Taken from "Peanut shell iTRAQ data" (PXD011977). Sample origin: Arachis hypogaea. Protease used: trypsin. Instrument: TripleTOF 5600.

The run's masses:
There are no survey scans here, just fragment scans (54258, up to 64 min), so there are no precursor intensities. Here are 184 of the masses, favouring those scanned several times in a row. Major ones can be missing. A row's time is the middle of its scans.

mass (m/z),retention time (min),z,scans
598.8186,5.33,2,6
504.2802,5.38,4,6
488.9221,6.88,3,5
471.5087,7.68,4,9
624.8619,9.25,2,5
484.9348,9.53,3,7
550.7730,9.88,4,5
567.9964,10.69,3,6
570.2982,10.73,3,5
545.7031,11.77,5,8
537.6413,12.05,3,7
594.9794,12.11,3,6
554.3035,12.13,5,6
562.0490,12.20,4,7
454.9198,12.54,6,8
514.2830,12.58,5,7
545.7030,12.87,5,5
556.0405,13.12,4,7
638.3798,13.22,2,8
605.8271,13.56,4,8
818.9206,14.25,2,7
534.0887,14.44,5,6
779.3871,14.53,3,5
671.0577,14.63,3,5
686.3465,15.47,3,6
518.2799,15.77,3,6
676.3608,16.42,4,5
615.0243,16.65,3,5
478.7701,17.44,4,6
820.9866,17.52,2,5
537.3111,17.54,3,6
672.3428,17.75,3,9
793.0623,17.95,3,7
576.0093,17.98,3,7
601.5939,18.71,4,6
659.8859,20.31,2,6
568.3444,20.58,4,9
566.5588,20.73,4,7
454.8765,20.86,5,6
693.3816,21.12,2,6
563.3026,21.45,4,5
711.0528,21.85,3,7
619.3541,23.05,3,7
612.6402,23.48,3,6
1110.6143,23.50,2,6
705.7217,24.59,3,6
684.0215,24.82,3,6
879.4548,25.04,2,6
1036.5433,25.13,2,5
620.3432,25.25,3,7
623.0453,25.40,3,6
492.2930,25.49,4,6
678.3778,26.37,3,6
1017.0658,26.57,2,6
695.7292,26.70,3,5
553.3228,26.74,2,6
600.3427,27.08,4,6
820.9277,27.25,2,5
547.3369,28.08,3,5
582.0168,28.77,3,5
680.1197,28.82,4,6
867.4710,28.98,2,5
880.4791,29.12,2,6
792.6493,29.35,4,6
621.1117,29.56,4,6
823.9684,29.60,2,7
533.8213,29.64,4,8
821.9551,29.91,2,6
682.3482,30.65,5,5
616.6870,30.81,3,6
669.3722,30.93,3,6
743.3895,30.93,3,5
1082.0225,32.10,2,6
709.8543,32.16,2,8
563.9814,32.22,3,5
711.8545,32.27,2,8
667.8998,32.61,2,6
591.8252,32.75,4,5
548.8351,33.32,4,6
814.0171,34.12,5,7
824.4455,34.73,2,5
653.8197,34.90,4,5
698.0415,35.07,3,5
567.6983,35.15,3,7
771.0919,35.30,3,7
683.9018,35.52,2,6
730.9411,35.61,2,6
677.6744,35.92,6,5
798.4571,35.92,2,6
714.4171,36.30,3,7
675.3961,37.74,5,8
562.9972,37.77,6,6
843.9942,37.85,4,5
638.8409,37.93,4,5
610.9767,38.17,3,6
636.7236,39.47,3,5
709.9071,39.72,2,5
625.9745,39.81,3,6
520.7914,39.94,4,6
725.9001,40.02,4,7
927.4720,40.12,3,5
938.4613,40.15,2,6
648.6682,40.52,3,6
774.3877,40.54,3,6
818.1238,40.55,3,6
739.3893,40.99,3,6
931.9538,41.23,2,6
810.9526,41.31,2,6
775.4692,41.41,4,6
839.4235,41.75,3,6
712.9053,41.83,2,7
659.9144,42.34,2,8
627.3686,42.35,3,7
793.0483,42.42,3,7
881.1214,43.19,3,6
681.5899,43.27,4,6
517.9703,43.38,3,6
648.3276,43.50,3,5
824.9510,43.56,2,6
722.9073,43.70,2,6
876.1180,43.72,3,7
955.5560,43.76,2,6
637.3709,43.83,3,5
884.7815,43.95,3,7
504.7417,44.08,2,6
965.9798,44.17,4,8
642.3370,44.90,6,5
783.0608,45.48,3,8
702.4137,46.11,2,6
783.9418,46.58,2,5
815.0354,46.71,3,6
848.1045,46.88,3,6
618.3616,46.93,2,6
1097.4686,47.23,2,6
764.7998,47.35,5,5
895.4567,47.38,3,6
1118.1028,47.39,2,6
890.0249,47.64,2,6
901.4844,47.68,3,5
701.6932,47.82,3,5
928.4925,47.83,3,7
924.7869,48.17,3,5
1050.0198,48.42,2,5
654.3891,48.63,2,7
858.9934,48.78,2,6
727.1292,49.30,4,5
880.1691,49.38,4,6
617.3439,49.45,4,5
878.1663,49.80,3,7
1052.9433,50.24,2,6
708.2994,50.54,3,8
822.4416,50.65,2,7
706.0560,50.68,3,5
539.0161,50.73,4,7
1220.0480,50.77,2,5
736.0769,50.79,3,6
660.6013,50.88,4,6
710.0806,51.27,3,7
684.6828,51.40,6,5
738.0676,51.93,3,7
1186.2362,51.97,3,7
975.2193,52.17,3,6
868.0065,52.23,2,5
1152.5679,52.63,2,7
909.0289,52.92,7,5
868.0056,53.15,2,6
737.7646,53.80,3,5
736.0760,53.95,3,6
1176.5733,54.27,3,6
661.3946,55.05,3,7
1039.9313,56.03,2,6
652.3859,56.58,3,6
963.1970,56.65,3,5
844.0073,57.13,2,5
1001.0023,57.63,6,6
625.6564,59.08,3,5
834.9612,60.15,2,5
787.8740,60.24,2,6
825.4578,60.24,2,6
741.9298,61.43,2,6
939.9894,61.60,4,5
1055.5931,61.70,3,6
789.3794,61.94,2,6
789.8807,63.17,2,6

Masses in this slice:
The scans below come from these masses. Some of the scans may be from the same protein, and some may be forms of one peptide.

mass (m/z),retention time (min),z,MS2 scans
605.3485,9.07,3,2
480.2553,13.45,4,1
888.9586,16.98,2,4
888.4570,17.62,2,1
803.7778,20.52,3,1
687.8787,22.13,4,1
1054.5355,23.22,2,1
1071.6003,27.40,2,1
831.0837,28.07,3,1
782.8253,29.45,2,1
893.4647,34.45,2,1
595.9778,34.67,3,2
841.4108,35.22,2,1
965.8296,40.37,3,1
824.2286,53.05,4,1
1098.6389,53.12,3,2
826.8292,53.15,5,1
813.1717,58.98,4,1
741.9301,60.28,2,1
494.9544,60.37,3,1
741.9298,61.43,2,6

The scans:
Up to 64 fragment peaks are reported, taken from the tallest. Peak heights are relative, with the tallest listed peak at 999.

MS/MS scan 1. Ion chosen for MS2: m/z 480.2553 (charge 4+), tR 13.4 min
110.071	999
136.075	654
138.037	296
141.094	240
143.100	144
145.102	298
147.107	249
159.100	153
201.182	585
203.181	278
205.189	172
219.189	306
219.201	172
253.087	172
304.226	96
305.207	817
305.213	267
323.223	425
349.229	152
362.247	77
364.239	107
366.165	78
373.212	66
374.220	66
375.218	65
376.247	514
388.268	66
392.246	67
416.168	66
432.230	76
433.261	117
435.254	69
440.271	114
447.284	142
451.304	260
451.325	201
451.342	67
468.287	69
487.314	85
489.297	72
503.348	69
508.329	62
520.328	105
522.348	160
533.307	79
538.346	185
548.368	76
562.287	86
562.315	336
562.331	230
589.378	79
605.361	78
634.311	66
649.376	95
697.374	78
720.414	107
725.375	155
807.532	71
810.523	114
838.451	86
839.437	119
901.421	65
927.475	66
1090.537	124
Fragment matches:
110.071 → H immonium
136.075 → Y immonium
305.213 → intact tag
376.247 → b1
447.284 → b2
451.325 → y1
520.328 → y2-H2O
538.346 → y2
562.315 → b3
649.376 → y3-NH3
697.374 → a4
725.375 → b4
838.451 → b5
ID: [iTRAQ8plex]-AADYLHNYQSK[iTRAQ8plex] - highly likely, 90%

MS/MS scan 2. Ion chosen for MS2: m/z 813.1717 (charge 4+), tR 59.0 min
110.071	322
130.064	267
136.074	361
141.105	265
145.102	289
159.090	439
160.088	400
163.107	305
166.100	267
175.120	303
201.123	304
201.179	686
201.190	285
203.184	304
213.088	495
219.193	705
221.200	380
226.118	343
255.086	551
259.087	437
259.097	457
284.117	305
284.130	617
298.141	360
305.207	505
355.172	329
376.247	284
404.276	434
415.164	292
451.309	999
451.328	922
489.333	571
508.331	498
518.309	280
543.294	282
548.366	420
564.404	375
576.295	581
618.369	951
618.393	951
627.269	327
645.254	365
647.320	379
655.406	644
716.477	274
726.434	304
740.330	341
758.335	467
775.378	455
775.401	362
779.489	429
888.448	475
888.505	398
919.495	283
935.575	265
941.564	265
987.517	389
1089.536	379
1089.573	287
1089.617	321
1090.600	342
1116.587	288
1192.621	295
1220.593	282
Fragment matches:
305.207 → intact tag
376.247 → b1
451.309 → y1
489.333 → b2
508.331 → y2
618.369 → b3
655.406 → y3
726.434 → y4
1089.573 → b8
1220.593 → b9
ID: [iTRAQ8plex]-AIEPGSTEMPDAMETIFQSALAFGK[iTRAQ8plex] - highly likely, 90%

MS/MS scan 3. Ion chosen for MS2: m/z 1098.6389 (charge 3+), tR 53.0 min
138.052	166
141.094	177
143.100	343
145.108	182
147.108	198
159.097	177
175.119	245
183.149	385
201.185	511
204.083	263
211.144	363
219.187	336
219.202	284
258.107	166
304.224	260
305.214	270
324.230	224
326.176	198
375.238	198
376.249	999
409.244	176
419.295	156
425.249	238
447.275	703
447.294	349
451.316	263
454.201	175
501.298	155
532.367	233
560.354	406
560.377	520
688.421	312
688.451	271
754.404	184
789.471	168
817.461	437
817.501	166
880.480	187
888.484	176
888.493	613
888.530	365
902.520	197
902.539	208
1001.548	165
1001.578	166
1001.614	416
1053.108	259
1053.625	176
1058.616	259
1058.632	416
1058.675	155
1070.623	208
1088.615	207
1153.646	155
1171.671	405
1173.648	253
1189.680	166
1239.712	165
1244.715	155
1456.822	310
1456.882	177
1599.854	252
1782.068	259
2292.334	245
Fragment matches:
305.214 → intact tag
376.249 → b1
419.295 → a2
447.294 → b2
451.316 → y1
532.367 → a3
560.377 → b3
688.421 → b4
789.471 → a5
817.461 → b5
888.493 → b6
902.520 → y5
1001.578 → b7
1053.108 → y16^2
1058.632 → y6
1070.623 → b8-H2O
1088.615 → b8
1171.671 → b9-H2O
1173.648 → y7
1189.680 → b9
1244.715 → y8
1456.822 → y10
ID: [iTRAQ8plex]-AALQEALSTPILPLDVLADRPPEQK[iTRAQ8plex] - almost certain, 99%

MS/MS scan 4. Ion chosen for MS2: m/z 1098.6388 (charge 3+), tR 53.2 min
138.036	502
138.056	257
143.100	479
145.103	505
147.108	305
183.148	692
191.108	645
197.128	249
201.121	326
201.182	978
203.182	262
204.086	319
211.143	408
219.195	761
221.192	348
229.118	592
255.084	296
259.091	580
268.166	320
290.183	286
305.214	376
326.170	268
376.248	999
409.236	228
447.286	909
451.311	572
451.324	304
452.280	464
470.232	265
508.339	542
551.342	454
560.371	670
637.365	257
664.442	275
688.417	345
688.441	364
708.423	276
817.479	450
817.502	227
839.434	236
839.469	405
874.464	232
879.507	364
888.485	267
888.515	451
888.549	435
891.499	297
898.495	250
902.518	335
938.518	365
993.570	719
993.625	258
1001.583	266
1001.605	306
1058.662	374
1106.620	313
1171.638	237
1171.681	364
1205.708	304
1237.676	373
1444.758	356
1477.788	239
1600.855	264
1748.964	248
The same precursor as scan 3 and at about the same time. Recurring here: scan 3's b1, b2, b3, b5, b7, y1 and y5.
Fragment matches:
305.214 → intact tag
326.170 → internal PLD
376.248 → b1
447.286 → b2
451.324 → y1
560.371 → b3
688.441 → b4
708.423 → y3
817.479 → b5
888.515 → b6
891.499 → y13^2
902.518 → y5
1001.583 → b7
1171.681 → b9-H2O
ID: [iTRAQ8plex]-AALQEALSTPILPLDVLADRPPEQK[iTRAQ8plex] - highly likely, 90%

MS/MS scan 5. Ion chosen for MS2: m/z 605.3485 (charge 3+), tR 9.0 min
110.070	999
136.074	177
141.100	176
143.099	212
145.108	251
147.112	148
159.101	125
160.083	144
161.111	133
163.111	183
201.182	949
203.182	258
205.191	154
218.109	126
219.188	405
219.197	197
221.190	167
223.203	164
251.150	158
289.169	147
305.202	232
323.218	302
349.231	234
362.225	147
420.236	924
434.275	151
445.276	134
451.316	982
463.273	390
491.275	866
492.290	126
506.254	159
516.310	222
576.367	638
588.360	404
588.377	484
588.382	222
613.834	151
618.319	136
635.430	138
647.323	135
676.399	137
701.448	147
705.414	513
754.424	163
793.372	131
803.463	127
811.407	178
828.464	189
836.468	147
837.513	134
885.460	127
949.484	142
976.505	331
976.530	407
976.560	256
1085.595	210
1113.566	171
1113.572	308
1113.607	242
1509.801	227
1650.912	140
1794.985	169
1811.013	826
Fragment matches:
110.070 → H immonium
420.236 → b1
451.316 → y1
588.377 → y2
613.834 → b8^2
976.530 → b6
ID: [iTRAQ8plex]-DNTLDLLHHK[iTRAQ8plex] - highly likely, 85%; else another sequence or form - less likely, 15%

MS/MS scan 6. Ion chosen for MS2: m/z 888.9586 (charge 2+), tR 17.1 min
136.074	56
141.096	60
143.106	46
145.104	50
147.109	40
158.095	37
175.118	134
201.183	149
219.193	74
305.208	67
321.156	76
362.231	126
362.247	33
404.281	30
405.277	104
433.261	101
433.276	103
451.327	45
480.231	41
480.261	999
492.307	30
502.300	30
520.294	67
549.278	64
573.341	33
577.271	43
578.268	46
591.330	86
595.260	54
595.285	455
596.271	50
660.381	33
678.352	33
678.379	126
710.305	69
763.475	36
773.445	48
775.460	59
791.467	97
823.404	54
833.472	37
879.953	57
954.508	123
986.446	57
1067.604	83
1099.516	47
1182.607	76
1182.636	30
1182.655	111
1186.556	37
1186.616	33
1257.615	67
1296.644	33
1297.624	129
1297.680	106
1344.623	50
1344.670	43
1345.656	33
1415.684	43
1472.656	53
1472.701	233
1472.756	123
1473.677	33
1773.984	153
Fragment matches:
136.074 → Y immonium
158.095 → y1-NH3
175.118 → y1
321.156 → y2-NH3
362.231 → b1
405.277 → a2
433.276 → b2
480.261 → y4
492.307 → a3
502.300 → b3-H2O
520.294 → b3
591.330 → b4
595.285 → y5
678.379 → b5
710.305 → y6
773.445 → b6-H2O
791.467 → b6
823.404 → y7
879.953 → prec-H2O^2
954.508 → b7
986.446 → y8
1067.604 → b8
1182.636 → b9
1186.556 → y10
1257.615 → y11
1297.680 → b10
1344.623 → y12
1415.684 → y13
ID: [iTRAQ8plex]-GASASIYLDN[Deamidated]AAYR - about even, 50%; else [iTRAQ8plex]-GASASIYIDN[Deamidated]AAYR - about even, 50%
I/L variants: identical fragment masses.

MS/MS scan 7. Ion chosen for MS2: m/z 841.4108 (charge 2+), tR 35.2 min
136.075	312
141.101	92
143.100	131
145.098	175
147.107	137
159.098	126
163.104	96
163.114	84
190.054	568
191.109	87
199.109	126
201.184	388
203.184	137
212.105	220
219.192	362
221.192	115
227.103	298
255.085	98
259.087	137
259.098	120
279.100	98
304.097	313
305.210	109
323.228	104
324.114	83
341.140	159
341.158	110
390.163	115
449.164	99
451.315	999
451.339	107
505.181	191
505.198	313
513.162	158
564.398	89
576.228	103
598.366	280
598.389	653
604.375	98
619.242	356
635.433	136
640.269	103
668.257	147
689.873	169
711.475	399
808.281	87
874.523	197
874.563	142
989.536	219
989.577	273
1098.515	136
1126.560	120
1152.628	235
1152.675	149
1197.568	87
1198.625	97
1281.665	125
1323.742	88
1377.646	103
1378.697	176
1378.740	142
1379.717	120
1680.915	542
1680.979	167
Fragment matches:
136.075 → Y immonium
190.054 → b1
304.097 → b2
451.315 → y1
505.198 → internal PEYD
513.162 → b4-NH3
598.389 → y2
668.257 → internal PEYDY
689.873 → y8^2
711.475 → y3
808.281 → b6
874.523 → y4
989.577 → y5
1152.628 → y6
1281.665 → y7
1378.740 → y8
ID: [Acetyl]-M[Oxidation]NPEYDYLFK[iTRAQ8plex] - almost certain, 99%

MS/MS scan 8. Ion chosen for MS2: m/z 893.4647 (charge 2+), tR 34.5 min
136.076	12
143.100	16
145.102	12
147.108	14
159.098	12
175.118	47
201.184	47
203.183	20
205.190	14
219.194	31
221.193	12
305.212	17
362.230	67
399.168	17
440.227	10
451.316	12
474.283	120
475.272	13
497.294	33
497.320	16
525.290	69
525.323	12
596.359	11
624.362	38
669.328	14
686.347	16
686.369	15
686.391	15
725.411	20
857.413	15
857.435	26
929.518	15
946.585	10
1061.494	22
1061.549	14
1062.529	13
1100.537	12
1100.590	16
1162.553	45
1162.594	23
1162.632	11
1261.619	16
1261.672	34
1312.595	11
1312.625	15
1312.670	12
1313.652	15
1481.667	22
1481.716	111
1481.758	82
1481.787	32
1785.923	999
Fragment matches:
136.076 → Y immonium
175.118 → y1
305.212 → intact tag
362.230 → b1
474.283 → y3
497.294 → a2
525.290 → b2
596.359 → a3
624.362 → b3
669.328 → y5-NH3
686.369 → y5
725.411 → b4
857.435 → y7
929.518 → b6
1061.494 → y9
1162.553 → y10
1261.619 → y11
1312.625 → b10
1481.716 → b11-NH3
ID: [iTRAQ8plex]-GYVTGFGNPDWLR - almost certain, 99%

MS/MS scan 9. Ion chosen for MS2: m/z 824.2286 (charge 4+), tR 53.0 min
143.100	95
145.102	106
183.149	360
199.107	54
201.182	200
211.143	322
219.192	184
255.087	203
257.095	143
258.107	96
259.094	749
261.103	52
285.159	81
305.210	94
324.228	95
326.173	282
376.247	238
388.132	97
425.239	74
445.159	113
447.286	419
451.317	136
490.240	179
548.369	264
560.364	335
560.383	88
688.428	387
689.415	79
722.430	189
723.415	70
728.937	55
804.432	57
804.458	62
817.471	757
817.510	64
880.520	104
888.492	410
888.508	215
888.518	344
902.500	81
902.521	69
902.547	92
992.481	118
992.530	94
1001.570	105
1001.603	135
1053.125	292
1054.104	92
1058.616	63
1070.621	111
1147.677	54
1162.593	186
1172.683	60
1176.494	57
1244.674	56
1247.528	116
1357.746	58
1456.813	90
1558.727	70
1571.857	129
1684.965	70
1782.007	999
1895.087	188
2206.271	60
The same neutral mass as scan 4, at another charge and at about the same time. Shared peaks include scan 4's b2, b3, b4, b5, b6, b7, y1 and y5.
Fragment matches:
183.149 → internal PI-CO
199.107 → internal TP
211.143 → internal PI
258.107 → internal QE
305.210 → intact tag
324.228 → internal PIL
326.173 → internal PLD
376.247 → b1
425.239 → internal PLDV
447.286 → b2
451.317 → y1
560.364 → b3
688.428 → b4
728.937 → y10^2
817.471 → b5
888.508 → b6
902.521 → y5
1001.603 → b7
1053.125 → y16^2
1058.616 → y6
1070.621 → b8-H2O
1244.674 → y8
1571.857 → y11
1684.965 → y12
1782.007 → y13
1895.087 → y14
2206.271 → y17
ID: [iTRAQ8plex]-AALQEALSTPILPLDVLADRPPEQK[iTRAQ8plex] - almost certain, 99%

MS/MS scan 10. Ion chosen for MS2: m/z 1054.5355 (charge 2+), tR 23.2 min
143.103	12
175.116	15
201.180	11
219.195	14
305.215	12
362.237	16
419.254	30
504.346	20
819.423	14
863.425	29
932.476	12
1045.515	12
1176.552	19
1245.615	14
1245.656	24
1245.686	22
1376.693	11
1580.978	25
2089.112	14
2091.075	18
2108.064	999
Fragment matches:
175.116 → y1
362.237 → b1
419.254 → b2
504.346 → a3
819.423 → y7
863.425 → b6
1045.515 → prec-H2O^2
1176.552 → b9
1245.615 → y11
1376.693 → b11
ID: [iTRAQ8plex]-GGIGC[Carbamidomethyl]NPSELSVSELER - highly likely, 90%

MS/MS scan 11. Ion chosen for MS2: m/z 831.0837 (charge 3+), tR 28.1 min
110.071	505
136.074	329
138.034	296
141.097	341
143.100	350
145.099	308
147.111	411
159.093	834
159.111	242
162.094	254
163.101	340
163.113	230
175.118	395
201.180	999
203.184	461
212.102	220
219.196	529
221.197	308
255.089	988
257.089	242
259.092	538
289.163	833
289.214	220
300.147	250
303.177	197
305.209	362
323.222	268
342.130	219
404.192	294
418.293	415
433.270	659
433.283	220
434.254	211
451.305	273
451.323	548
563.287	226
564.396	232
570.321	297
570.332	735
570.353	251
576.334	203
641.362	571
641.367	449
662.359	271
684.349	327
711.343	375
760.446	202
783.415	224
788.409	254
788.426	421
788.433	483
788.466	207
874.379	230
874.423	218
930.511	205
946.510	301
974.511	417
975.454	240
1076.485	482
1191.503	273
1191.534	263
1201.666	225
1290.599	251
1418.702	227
Fragment matches:
110.071 → H immonium
136.074 → Y immonium
159.093 → W immonium
175.118 → y1
433.270 → b1
570.332 → b2
641.367 → b3
711.343 → y6
760.446 → a4
788.433 → b4
974.511 → b5
975.454 → y8
1076.485 → y9
1191.534 → y10
1201.666 → b7
1290.599 → y11
ID: [iTRAQ8plex]-QHAFWVQVDTTYYNTASR - almost certain, 99%

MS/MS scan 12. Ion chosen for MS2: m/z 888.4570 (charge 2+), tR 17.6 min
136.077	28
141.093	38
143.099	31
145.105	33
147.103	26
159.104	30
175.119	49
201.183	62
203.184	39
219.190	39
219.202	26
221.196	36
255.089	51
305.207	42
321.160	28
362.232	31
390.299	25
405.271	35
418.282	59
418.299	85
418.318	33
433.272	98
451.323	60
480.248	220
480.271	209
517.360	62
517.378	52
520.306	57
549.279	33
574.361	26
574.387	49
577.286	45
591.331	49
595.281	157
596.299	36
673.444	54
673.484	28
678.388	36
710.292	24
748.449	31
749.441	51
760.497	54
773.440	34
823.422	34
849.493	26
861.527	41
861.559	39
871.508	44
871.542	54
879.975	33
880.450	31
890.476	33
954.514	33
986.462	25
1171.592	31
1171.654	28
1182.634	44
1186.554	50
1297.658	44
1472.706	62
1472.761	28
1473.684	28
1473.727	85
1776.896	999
Fragment matches:
136.077 → Y immonium
175.119 → y1
321.160 → y2-NH3
362.232 → b1
405.271 → a2
433.272 → b2
480.248 → y4
520.306 → b3
591.331 → b4
773.440 → b6-H2O
954.514 → b7
1182.634 → b9
ID: [iTRAQ8plex]-GASASIYLDNAAYR - highly likely, 95%

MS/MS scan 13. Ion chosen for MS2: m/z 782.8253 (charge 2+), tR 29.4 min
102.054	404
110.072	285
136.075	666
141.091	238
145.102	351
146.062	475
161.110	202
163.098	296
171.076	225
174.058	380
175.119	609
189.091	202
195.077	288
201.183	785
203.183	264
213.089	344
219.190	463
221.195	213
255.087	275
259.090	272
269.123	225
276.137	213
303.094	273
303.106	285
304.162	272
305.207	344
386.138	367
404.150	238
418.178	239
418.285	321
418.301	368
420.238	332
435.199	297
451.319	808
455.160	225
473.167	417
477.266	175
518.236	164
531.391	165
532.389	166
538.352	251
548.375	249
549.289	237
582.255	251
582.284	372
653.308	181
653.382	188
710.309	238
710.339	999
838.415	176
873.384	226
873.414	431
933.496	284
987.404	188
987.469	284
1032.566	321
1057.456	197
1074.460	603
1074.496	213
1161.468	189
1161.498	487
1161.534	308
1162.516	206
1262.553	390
Fragment matches:
102.054 → E immonium
136.075 → Y immonium
146.062 → a1
174.058 → b1
175.119 → y1
303.106 → b2
304.162 → y2
386.138 → b3-H2O
404.150 → b3
418.178 → y3-NH3
435.199 → y3
473.167 → b4-H2O
653.308 → y5
710.339 → y6
873.384 → y7
1057.456 → y9-NH3
1074.460 → y9
1161.498 → y10
1262.553 → y11
ID: [Acetyl]-METSSNYGAFMER - almost certain, 99%

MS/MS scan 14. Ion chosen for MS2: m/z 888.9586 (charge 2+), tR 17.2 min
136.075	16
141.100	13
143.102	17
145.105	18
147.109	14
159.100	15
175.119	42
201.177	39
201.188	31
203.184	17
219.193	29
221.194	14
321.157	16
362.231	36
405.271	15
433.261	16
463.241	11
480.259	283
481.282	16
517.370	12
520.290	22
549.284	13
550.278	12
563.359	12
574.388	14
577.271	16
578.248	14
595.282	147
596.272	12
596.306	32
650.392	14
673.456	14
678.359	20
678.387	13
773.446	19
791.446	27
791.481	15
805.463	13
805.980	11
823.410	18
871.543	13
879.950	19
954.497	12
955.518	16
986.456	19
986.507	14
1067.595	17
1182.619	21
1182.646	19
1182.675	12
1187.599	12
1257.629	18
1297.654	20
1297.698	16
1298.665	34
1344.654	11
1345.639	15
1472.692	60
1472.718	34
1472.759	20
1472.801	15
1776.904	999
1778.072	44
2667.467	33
Fragment matches:
136.075 → Y immonium
175.119 → y1
321.157 → y2-NH3
362.231 → b1
405.271 → a2
480.259 → y4
550.278 → y9^2
578.248 → y5-NH3
595.282 → y5
678.359 → b5
773.446 → b6-H2O
791.446 → b6
823.410 → y7
879.950 → prec-H2O^2
986.456 → y8
1067.595 → b8
1182.619 → b9
1257.629 → y11
1297.654 → b10
1344.654 → y12
1776.904 → prec
ID: [iTRAQ8plex]-GASASIYLDN[Deamidated]AAYR - about even, 50%; else [iTRAQ8plex]-GASASIYIDN[Deamidated]AAYR - about even, 50%
I/L variants: identical fragment masses.

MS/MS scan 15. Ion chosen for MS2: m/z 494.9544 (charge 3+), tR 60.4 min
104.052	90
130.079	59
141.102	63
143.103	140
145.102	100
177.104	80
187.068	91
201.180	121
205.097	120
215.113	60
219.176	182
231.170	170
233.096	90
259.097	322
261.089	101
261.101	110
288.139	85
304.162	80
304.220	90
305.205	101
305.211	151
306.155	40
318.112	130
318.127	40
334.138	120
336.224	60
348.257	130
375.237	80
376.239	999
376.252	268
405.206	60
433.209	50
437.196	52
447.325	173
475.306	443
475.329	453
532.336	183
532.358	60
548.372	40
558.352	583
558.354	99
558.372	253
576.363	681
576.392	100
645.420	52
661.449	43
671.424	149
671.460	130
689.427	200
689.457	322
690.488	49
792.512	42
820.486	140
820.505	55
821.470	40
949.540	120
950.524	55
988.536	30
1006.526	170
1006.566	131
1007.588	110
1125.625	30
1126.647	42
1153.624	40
Fragment matches:
104.052 → M immonium
231.170 → y2
305.211 → intact tag
318.112 → internal MEG
334.138 → internal EGF
348.257 → a1
376.252 → b1
433.209 → internal EGFV
447.325 → a2
548.372 → a3
558.354 → b3-H2O
576.363 → b3
689.457 → b4
820.486 → b5
949.540 → b6
988.536 → b7-H2O
1006.566 → b7
1125.625 → a8
1153.624 → b8
ID: [iTRAQ8plex]-AVTIMEGFVLV - almost certain, 99%

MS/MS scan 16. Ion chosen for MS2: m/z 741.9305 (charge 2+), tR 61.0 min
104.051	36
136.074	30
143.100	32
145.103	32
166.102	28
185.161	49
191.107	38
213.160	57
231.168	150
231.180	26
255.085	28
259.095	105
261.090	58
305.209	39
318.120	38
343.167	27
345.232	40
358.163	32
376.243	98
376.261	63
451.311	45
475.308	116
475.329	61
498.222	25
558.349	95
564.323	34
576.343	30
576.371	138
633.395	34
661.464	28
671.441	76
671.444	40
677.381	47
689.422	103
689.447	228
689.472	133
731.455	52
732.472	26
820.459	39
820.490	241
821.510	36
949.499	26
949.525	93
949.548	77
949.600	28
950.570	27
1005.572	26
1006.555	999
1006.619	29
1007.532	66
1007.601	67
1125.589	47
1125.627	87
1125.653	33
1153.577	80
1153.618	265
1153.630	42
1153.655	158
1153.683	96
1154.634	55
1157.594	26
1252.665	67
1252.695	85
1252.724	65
The same neutral mass as scan 15, at another charge. Recurring here: that scan's b1, b3, b4, b5, b6, b7, b8 and y2.
Fragment matches:
104.051 → M immonium
213.160 → y2-H2O
231.168 → y2
261.090 → internal ME
305.209 → intact tag
376.243 → b1
558.349 → b3-H2O
576.371 → b3
671.441 → b4-H2O
689.447 → b4
820.490 → b5
949.525 → b6
1006.555 → b7
1125.627 → a8
1153.618 → b8
1252.695 → b9
ID: [iTRAQ8plex]-AVTIMEGFVLV - almost certain, 99%

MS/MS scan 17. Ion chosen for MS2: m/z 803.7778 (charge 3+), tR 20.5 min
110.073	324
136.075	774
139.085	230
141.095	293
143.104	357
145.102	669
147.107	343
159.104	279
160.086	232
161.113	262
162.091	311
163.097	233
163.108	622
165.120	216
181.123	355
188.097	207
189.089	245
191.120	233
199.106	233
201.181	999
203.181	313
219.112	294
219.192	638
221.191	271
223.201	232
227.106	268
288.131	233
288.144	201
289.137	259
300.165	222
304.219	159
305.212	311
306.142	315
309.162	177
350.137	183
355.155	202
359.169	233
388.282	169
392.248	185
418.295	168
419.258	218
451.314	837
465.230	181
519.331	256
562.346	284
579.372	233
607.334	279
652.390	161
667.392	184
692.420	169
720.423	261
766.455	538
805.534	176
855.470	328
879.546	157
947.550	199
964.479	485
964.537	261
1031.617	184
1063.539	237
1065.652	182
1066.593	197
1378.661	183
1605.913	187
Fragment matches:
305.212 → intact tag
392.248 → b1
451.314 → y1
562.346 → y2-NH3
579.372 → y2
607.334 → b3
692.420 → a4
720.423 → b4
805.534 → y4
964.479 → b6
1031.617 → y6
1063.539 → b7
1378.661 → b10
ID: [iTRAQ8plex]-STNLEDVSNNPELLQK[iTRAQ8plex] - almost certain, 99%

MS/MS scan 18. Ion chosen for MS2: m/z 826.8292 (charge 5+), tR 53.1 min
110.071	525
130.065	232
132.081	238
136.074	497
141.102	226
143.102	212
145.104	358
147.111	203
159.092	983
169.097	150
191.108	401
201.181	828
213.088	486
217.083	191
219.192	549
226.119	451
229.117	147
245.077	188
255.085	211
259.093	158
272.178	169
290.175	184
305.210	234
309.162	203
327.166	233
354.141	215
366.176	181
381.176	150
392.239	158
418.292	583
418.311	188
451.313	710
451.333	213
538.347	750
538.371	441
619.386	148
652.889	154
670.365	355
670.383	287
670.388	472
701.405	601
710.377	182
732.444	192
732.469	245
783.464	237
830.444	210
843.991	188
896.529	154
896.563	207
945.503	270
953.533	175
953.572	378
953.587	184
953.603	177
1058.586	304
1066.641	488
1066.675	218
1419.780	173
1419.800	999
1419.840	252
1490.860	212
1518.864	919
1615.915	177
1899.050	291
Fragment matches:
110.071 → H immonium
136.074 → Y immonium
141.102 → internal PA-CO
159.092 → W immonium
169.097 → internal PA
213.088 → internal PD
217.083 → internal TD
226.119 → internal PQ
229.117 → internal DL
245.077 → internal DE
327.166 → internal PQT
354.141 → internal HTD
366.176 → internal HDL
381.176 → internal PAPD
392.239 → b4^2
418.292 → b1
451.313 → y1
538.347 → y2
652.889 → b9^2
670.365 → y8-H2O^2
670.383 → b3
701.405 → y3
783.464 → b4
830.444 → y4
843.991 → b13^2
896.563 → b5
953.572 → b6
1058.586 → y6
1066.641 → b7
1419.780 → b10
1490.860 → a11
1518.864 → b11
1615.915 → b12
1899.050 → b15
ID: [iTRAQ8plex]-IHDLIGIHTDVPAPDMGTGPQTMAWILDEYSK[iTRAQ8plex] - almost certain, 99%

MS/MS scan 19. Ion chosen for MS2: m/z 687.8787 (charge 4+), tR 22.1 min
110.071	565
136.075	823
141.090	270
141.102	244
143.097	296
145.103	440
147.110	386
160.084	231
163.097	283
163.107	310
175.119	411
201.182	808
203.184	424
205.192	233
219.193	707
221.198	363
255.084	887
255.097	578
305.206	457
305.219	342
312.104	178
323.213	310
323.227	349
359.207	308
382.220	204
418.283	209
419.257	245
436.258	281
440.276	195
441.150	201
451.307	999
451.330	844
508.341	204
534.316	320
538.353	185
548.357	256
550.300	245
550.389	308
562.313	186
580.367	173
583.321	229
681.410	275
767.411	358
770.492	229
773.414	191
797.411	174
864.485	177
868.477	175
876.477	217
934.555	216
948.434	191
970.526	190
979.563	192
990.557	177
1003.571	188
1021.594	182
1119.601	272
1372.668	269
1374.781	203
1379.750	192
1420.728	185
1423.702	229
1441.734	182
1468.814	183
Fragment matches: no assignments
ID: no peptide assigned

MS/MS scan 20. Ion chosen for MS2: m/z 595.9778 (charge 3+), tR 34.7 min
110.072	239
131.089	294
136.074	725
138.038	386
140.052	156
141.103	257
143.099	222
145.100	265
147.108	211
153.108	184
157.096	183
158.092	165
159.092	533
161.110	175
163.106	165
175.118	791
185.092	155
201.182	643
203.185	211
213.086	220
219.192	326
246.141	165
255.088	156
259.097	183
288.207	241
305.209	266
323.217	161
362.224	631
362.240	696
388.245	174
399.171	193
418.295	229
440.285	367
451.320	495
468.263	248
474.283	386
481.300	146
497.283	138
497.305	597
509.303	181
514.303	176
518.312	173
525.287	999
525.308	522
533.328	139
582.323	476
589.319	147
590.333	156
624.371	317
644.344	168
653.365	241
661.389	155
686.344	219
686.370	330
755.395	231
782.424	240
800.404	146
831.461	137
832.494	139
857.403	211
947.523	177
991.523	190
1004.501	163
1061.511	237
The same neutral mass as scan 8, at another charge and at about the same time. Shared peaks include scan 8's b1, b3, y1, y3, y5 and y9.
Fragment matches:
136.074 → Y immonium
158.092 → y1-NH3
159.092 → W immonium
175.118 → y1
288.207 → y2
362.240 → b1
399.171 → internal PDW
474.283 → y3
497.305 → a2
525.308 → b2
589.319 → y4
624.371 → b3
686.370 → y5
782.424 → b5
800.404 → y6
1004.501 → y8
1061.511 → y9
ID: [iTRAQ8plex]-GYVTGFGNPDWLR - almost certain, 99%

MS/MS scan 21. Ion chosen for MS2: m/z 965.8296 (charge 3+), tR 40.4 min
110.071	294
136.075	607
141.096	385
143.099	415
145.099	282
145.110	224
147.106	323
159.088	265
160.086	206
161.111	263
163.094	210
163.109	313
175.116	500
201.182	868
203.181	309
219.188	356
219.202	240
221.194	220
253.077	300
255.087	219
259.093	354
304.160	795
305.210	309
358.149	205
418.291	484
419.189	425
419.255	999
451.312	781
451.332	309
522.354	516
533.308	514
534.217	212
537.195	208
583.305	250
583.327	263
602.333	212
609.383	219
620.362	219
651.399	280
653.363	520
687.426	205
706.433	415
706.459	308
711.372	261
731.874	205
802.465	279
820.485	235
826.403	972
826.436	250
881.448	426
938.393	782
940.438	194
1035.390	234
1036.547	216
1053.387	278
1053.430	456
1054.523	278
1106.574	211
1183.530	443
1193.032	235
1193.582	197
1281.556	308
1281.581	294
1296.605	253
Fragment matches:
110.071 → H immonium
159.088 → W immonium
305.210 → intact tag
419.255 → b1
451.312 → y1
522.354 → y2
609.383 → y3
653.363 → b3
706.433 → y4
731.874 → b10-H2O^2
802.465 → y5-H2O
820.485 → y5
826.403 → y18^3
1106.574 → b7
ID: [iTRAQ8plex]-NPHPLENSWTFWFDNPSAK[iTRAQ8plex] - highly likely, 90%

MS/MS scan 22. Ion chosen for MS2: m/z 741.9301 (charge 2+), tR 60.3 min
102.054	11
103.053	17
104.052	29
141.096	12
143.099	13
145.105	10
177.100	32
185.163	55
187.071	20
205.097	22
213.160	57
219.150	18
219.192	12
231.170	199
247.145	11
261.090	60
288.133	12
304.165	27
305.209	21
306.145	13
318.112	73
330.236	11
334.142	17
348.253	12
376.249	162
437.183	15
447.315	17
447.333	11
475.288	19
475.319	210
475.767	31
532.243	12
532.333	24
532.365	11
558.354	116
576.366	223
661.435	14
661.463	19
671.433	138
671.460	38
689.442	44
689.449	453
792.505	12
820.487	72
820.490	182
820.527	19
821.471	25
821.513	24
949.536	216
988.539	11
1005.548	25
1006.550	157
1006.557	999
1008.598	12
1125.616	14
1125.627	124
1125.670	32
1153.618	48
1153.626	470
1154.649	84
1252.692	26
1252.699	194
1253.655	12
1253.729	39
The same precursor as scan 16. The peaks in common include scan 16's b3, b4, b5, b6, b7, b8, b9 and y2.
Fragment matches:
102.054 → E immonium
104.052 → M immonium
177.100 → internal GF-CO
187.071 → internal EG
205.097 → internal GF
213.160 → y2-H2O
219.150 → internal FV-CO
231.170 → y2
247.145 → internal FV
261.090 → internal ME
304.165 → internal GFV
318.112 → internal MEG
330.236 → y3
334.142 → internal EGF
348.253 → a1
376.249 → b1
475.319 → b2
558.354 → b3-H2O
576.366 → b3
671.433 → b4-H2O
689.449 → b4
820.490 → b5
949.536 → b6
988.539 → b7-H2O
1006.557 → b7
1125.627 → a8
1153.626 → b8
1252.692 → b9
ID: [iTRAQ8plex]-AVTIMEGFVLV - almost certain, 99%

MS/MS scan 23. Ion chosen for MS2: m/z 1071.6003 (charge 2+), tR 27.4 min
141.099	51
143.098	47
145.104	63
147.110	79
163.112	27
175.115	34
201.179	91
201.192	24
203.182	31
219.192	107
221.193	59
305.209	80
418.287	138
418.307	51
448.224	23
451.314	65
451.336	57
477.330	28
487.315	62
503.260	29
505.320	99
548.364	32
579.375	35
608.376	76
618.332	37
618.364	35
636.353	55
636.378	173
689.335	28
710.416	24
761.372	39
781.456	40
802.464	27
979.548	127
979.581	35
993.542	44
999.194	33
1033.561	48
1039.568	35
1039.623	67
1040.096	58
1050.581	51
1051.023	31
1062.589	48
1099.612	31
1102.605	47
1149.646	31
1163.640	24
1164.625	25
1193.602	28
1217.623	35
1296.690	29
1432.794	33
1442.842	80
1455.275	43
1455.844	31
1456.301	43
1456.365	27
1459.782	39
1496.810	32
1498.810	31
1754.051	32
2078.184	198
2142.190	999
Fragment matches:
305.209 → intact tag
451.314 → y1
477.330 → a2
487.315 → b2-H2O
505.320 → b2
579.375 → y2
608.376 → a3
618.364 → b3-H2O
636.378 → b3
710.416 → y3
781.456 → y4
979.548 → y6
993.542 → b6
1033.561 → y7-NH3
1050.581 → y7
1062.589 → prec-H2O^2
1149.646 → y8
1163.640 → b8
1296.690 → y9
1432.794 → b11
2142.190 → prec
ID: [iTRAQ8plex]-ISMPIM[Oxidation]VAPTAMQK[iTRAQ8plex] - almost certain, 99%

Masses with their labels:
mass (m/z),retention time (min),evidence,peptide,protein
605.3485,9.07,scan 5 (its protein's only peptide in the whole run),[iTRAQ8plex]-DNTLDLLHHK[iTRAQ8plex],Chalcone/stilbene synthase N-terminal domain-containing protein (A0A445D7A5) (rests on one peptide)
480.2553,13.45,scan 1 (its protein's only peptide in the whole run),[iTRAQ8plex]-AADYLHNYQSK[iTRAQ8plex],Nodulin-related protein 1 (A0A444ZUV7) (rests on one peptide)
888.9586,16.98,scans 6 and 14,[iTRAQ8plex]-GASASIYLDN[Deamidated]AAYR (I or L uncertain),Nucleoside phosphorylase domain-containing protein (A0A445B4I7)
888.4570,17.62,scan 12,[iTRAQ8plex]-GASASIYLDNAAYR,Nucleoside phosphorylase domain-containing protein (A0A445B4I7)
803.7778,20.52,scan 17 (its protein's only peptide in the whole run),[iTRAQ8plex]-STNLEDVSNNPELLQK[iTRAQ8plex],SWI/SNF-related matrix-associated actin-dependent regulator of chromatin subfamily A member 3-like (A0A445B2B8) (rests on one peptide)
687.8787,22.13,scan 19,unassigned,-
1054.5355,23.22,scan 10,[iTRAQ8plex]-GGIGC[Carbamidomethyl]NPSELSVSELER,a variant or close relative of Glutamate dehydrogenase (A0A445CSV5)
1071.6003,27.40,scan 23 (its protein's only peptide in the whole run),[iTRAQ8plex]-ISMPIM[Oxidation]VAPTAMQK[iTRAQ8plex],(S)-2-hydroxy-acid oxidase (A0A444ZSC4) (rests on one peptide)
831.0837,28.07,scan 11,[iTRAQ8plex]-QHAFWVQVDTTYYNTASR,Nucleoside phosphorylase domain-containing protein (A0A445B4I7)
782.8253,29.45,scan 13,[Acetyl]-METSSNYGAFMER,Amidase domain-containing protein (A0A445BKB2)
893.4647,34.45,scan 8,[iTRAQ8plex]-GYVTGFGNPDWLR,Amidase domain-containing protein (A0A445BKB2)
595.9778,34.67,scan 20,[iTRAQ8plex]-GYVTGFGNPDWLR,Amidase domain-containing protein (A0A445BKB2)
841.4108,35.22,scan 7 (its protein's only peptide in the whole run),[Acetyl]-M[Oxidation]NPEYDYLFK[iTRAQ8plex],Ras-related protein (A0A445BNK4) (rests on one peptide)
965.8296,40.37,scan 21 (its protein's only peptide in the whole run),[iTRAQ8plex]-NPHPLENSWTFWFDNPSAK[iTRAQ8plex],eIF4E (rests on one peptide)
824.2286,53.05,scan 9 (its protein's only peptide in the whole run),[iTRAQ8plex]-AALQEALSTPILPLDVLADRPPEQK[iTRAQ8plex],Translocon-associated protein subunit beta (A0A445CTT8) (rests on one peptide)
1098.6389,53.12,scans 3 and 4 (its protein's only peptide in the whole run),[iTRAQ8plex]-AALQEALSTPILPLDVLADRPPEQK[iTRAQ8plex],Translocon-associated protein subunit beta (A0A445CTT8) (rests on one peptide)
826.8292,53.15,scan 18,[iTRAQ8plex]-IHDLIGIHTDVPAPDMGTGPQTMAWILDEYSK[iTRAQ8plex],Glutamate dehydrogenase (A0A445CSV5)
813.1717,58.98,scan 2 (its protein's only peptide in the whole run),[iTRAQ8plex]-AIEPGSTEMPDAMETIFQSALAFGK[iTRAQ8plex],ATG1a/b/c MIT domain-containing protein (A0A445EBC6) (rests on one peptide)
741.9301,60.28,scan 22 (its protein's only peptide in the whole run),[iTRAQ8plex]-AVTIMEGFVLV,Isomerase (A0A445E614) (rests on one peptide)
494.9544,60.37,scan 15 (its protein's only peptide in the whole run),[iTRAQ8plex]-AVTIMEGFVLV,Isomerase (A0A445E614) (rests on one peptide)
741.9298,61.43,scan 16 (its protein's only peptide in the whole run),[iTRAQ8plex]-AVTIMEGFVLV,Isomerase (A0A445E614) (rests on one peptide)

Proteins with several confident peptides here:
- Scans 6, 11, 12 and 14: 2 peptides of Nucleoside phosphorylase domain-containing protein (Ahy_A10g048179, A0A445B4I7). These scans cover residues 216-233 and 261-274 of its 365 residues.
- Scans 8, 13 and 20: 2 peptides of Amidase domain-containing protein (Ahy_A09g044579, A0A445BKB2). These scans cover residues 1-13 and 45-57 of its 461 residues.
- Scans 10 and 18: 2 peptides of Glutamate dehydrogenase (Ahy_A06g029260, A0A445CSV5) or of its close relatives.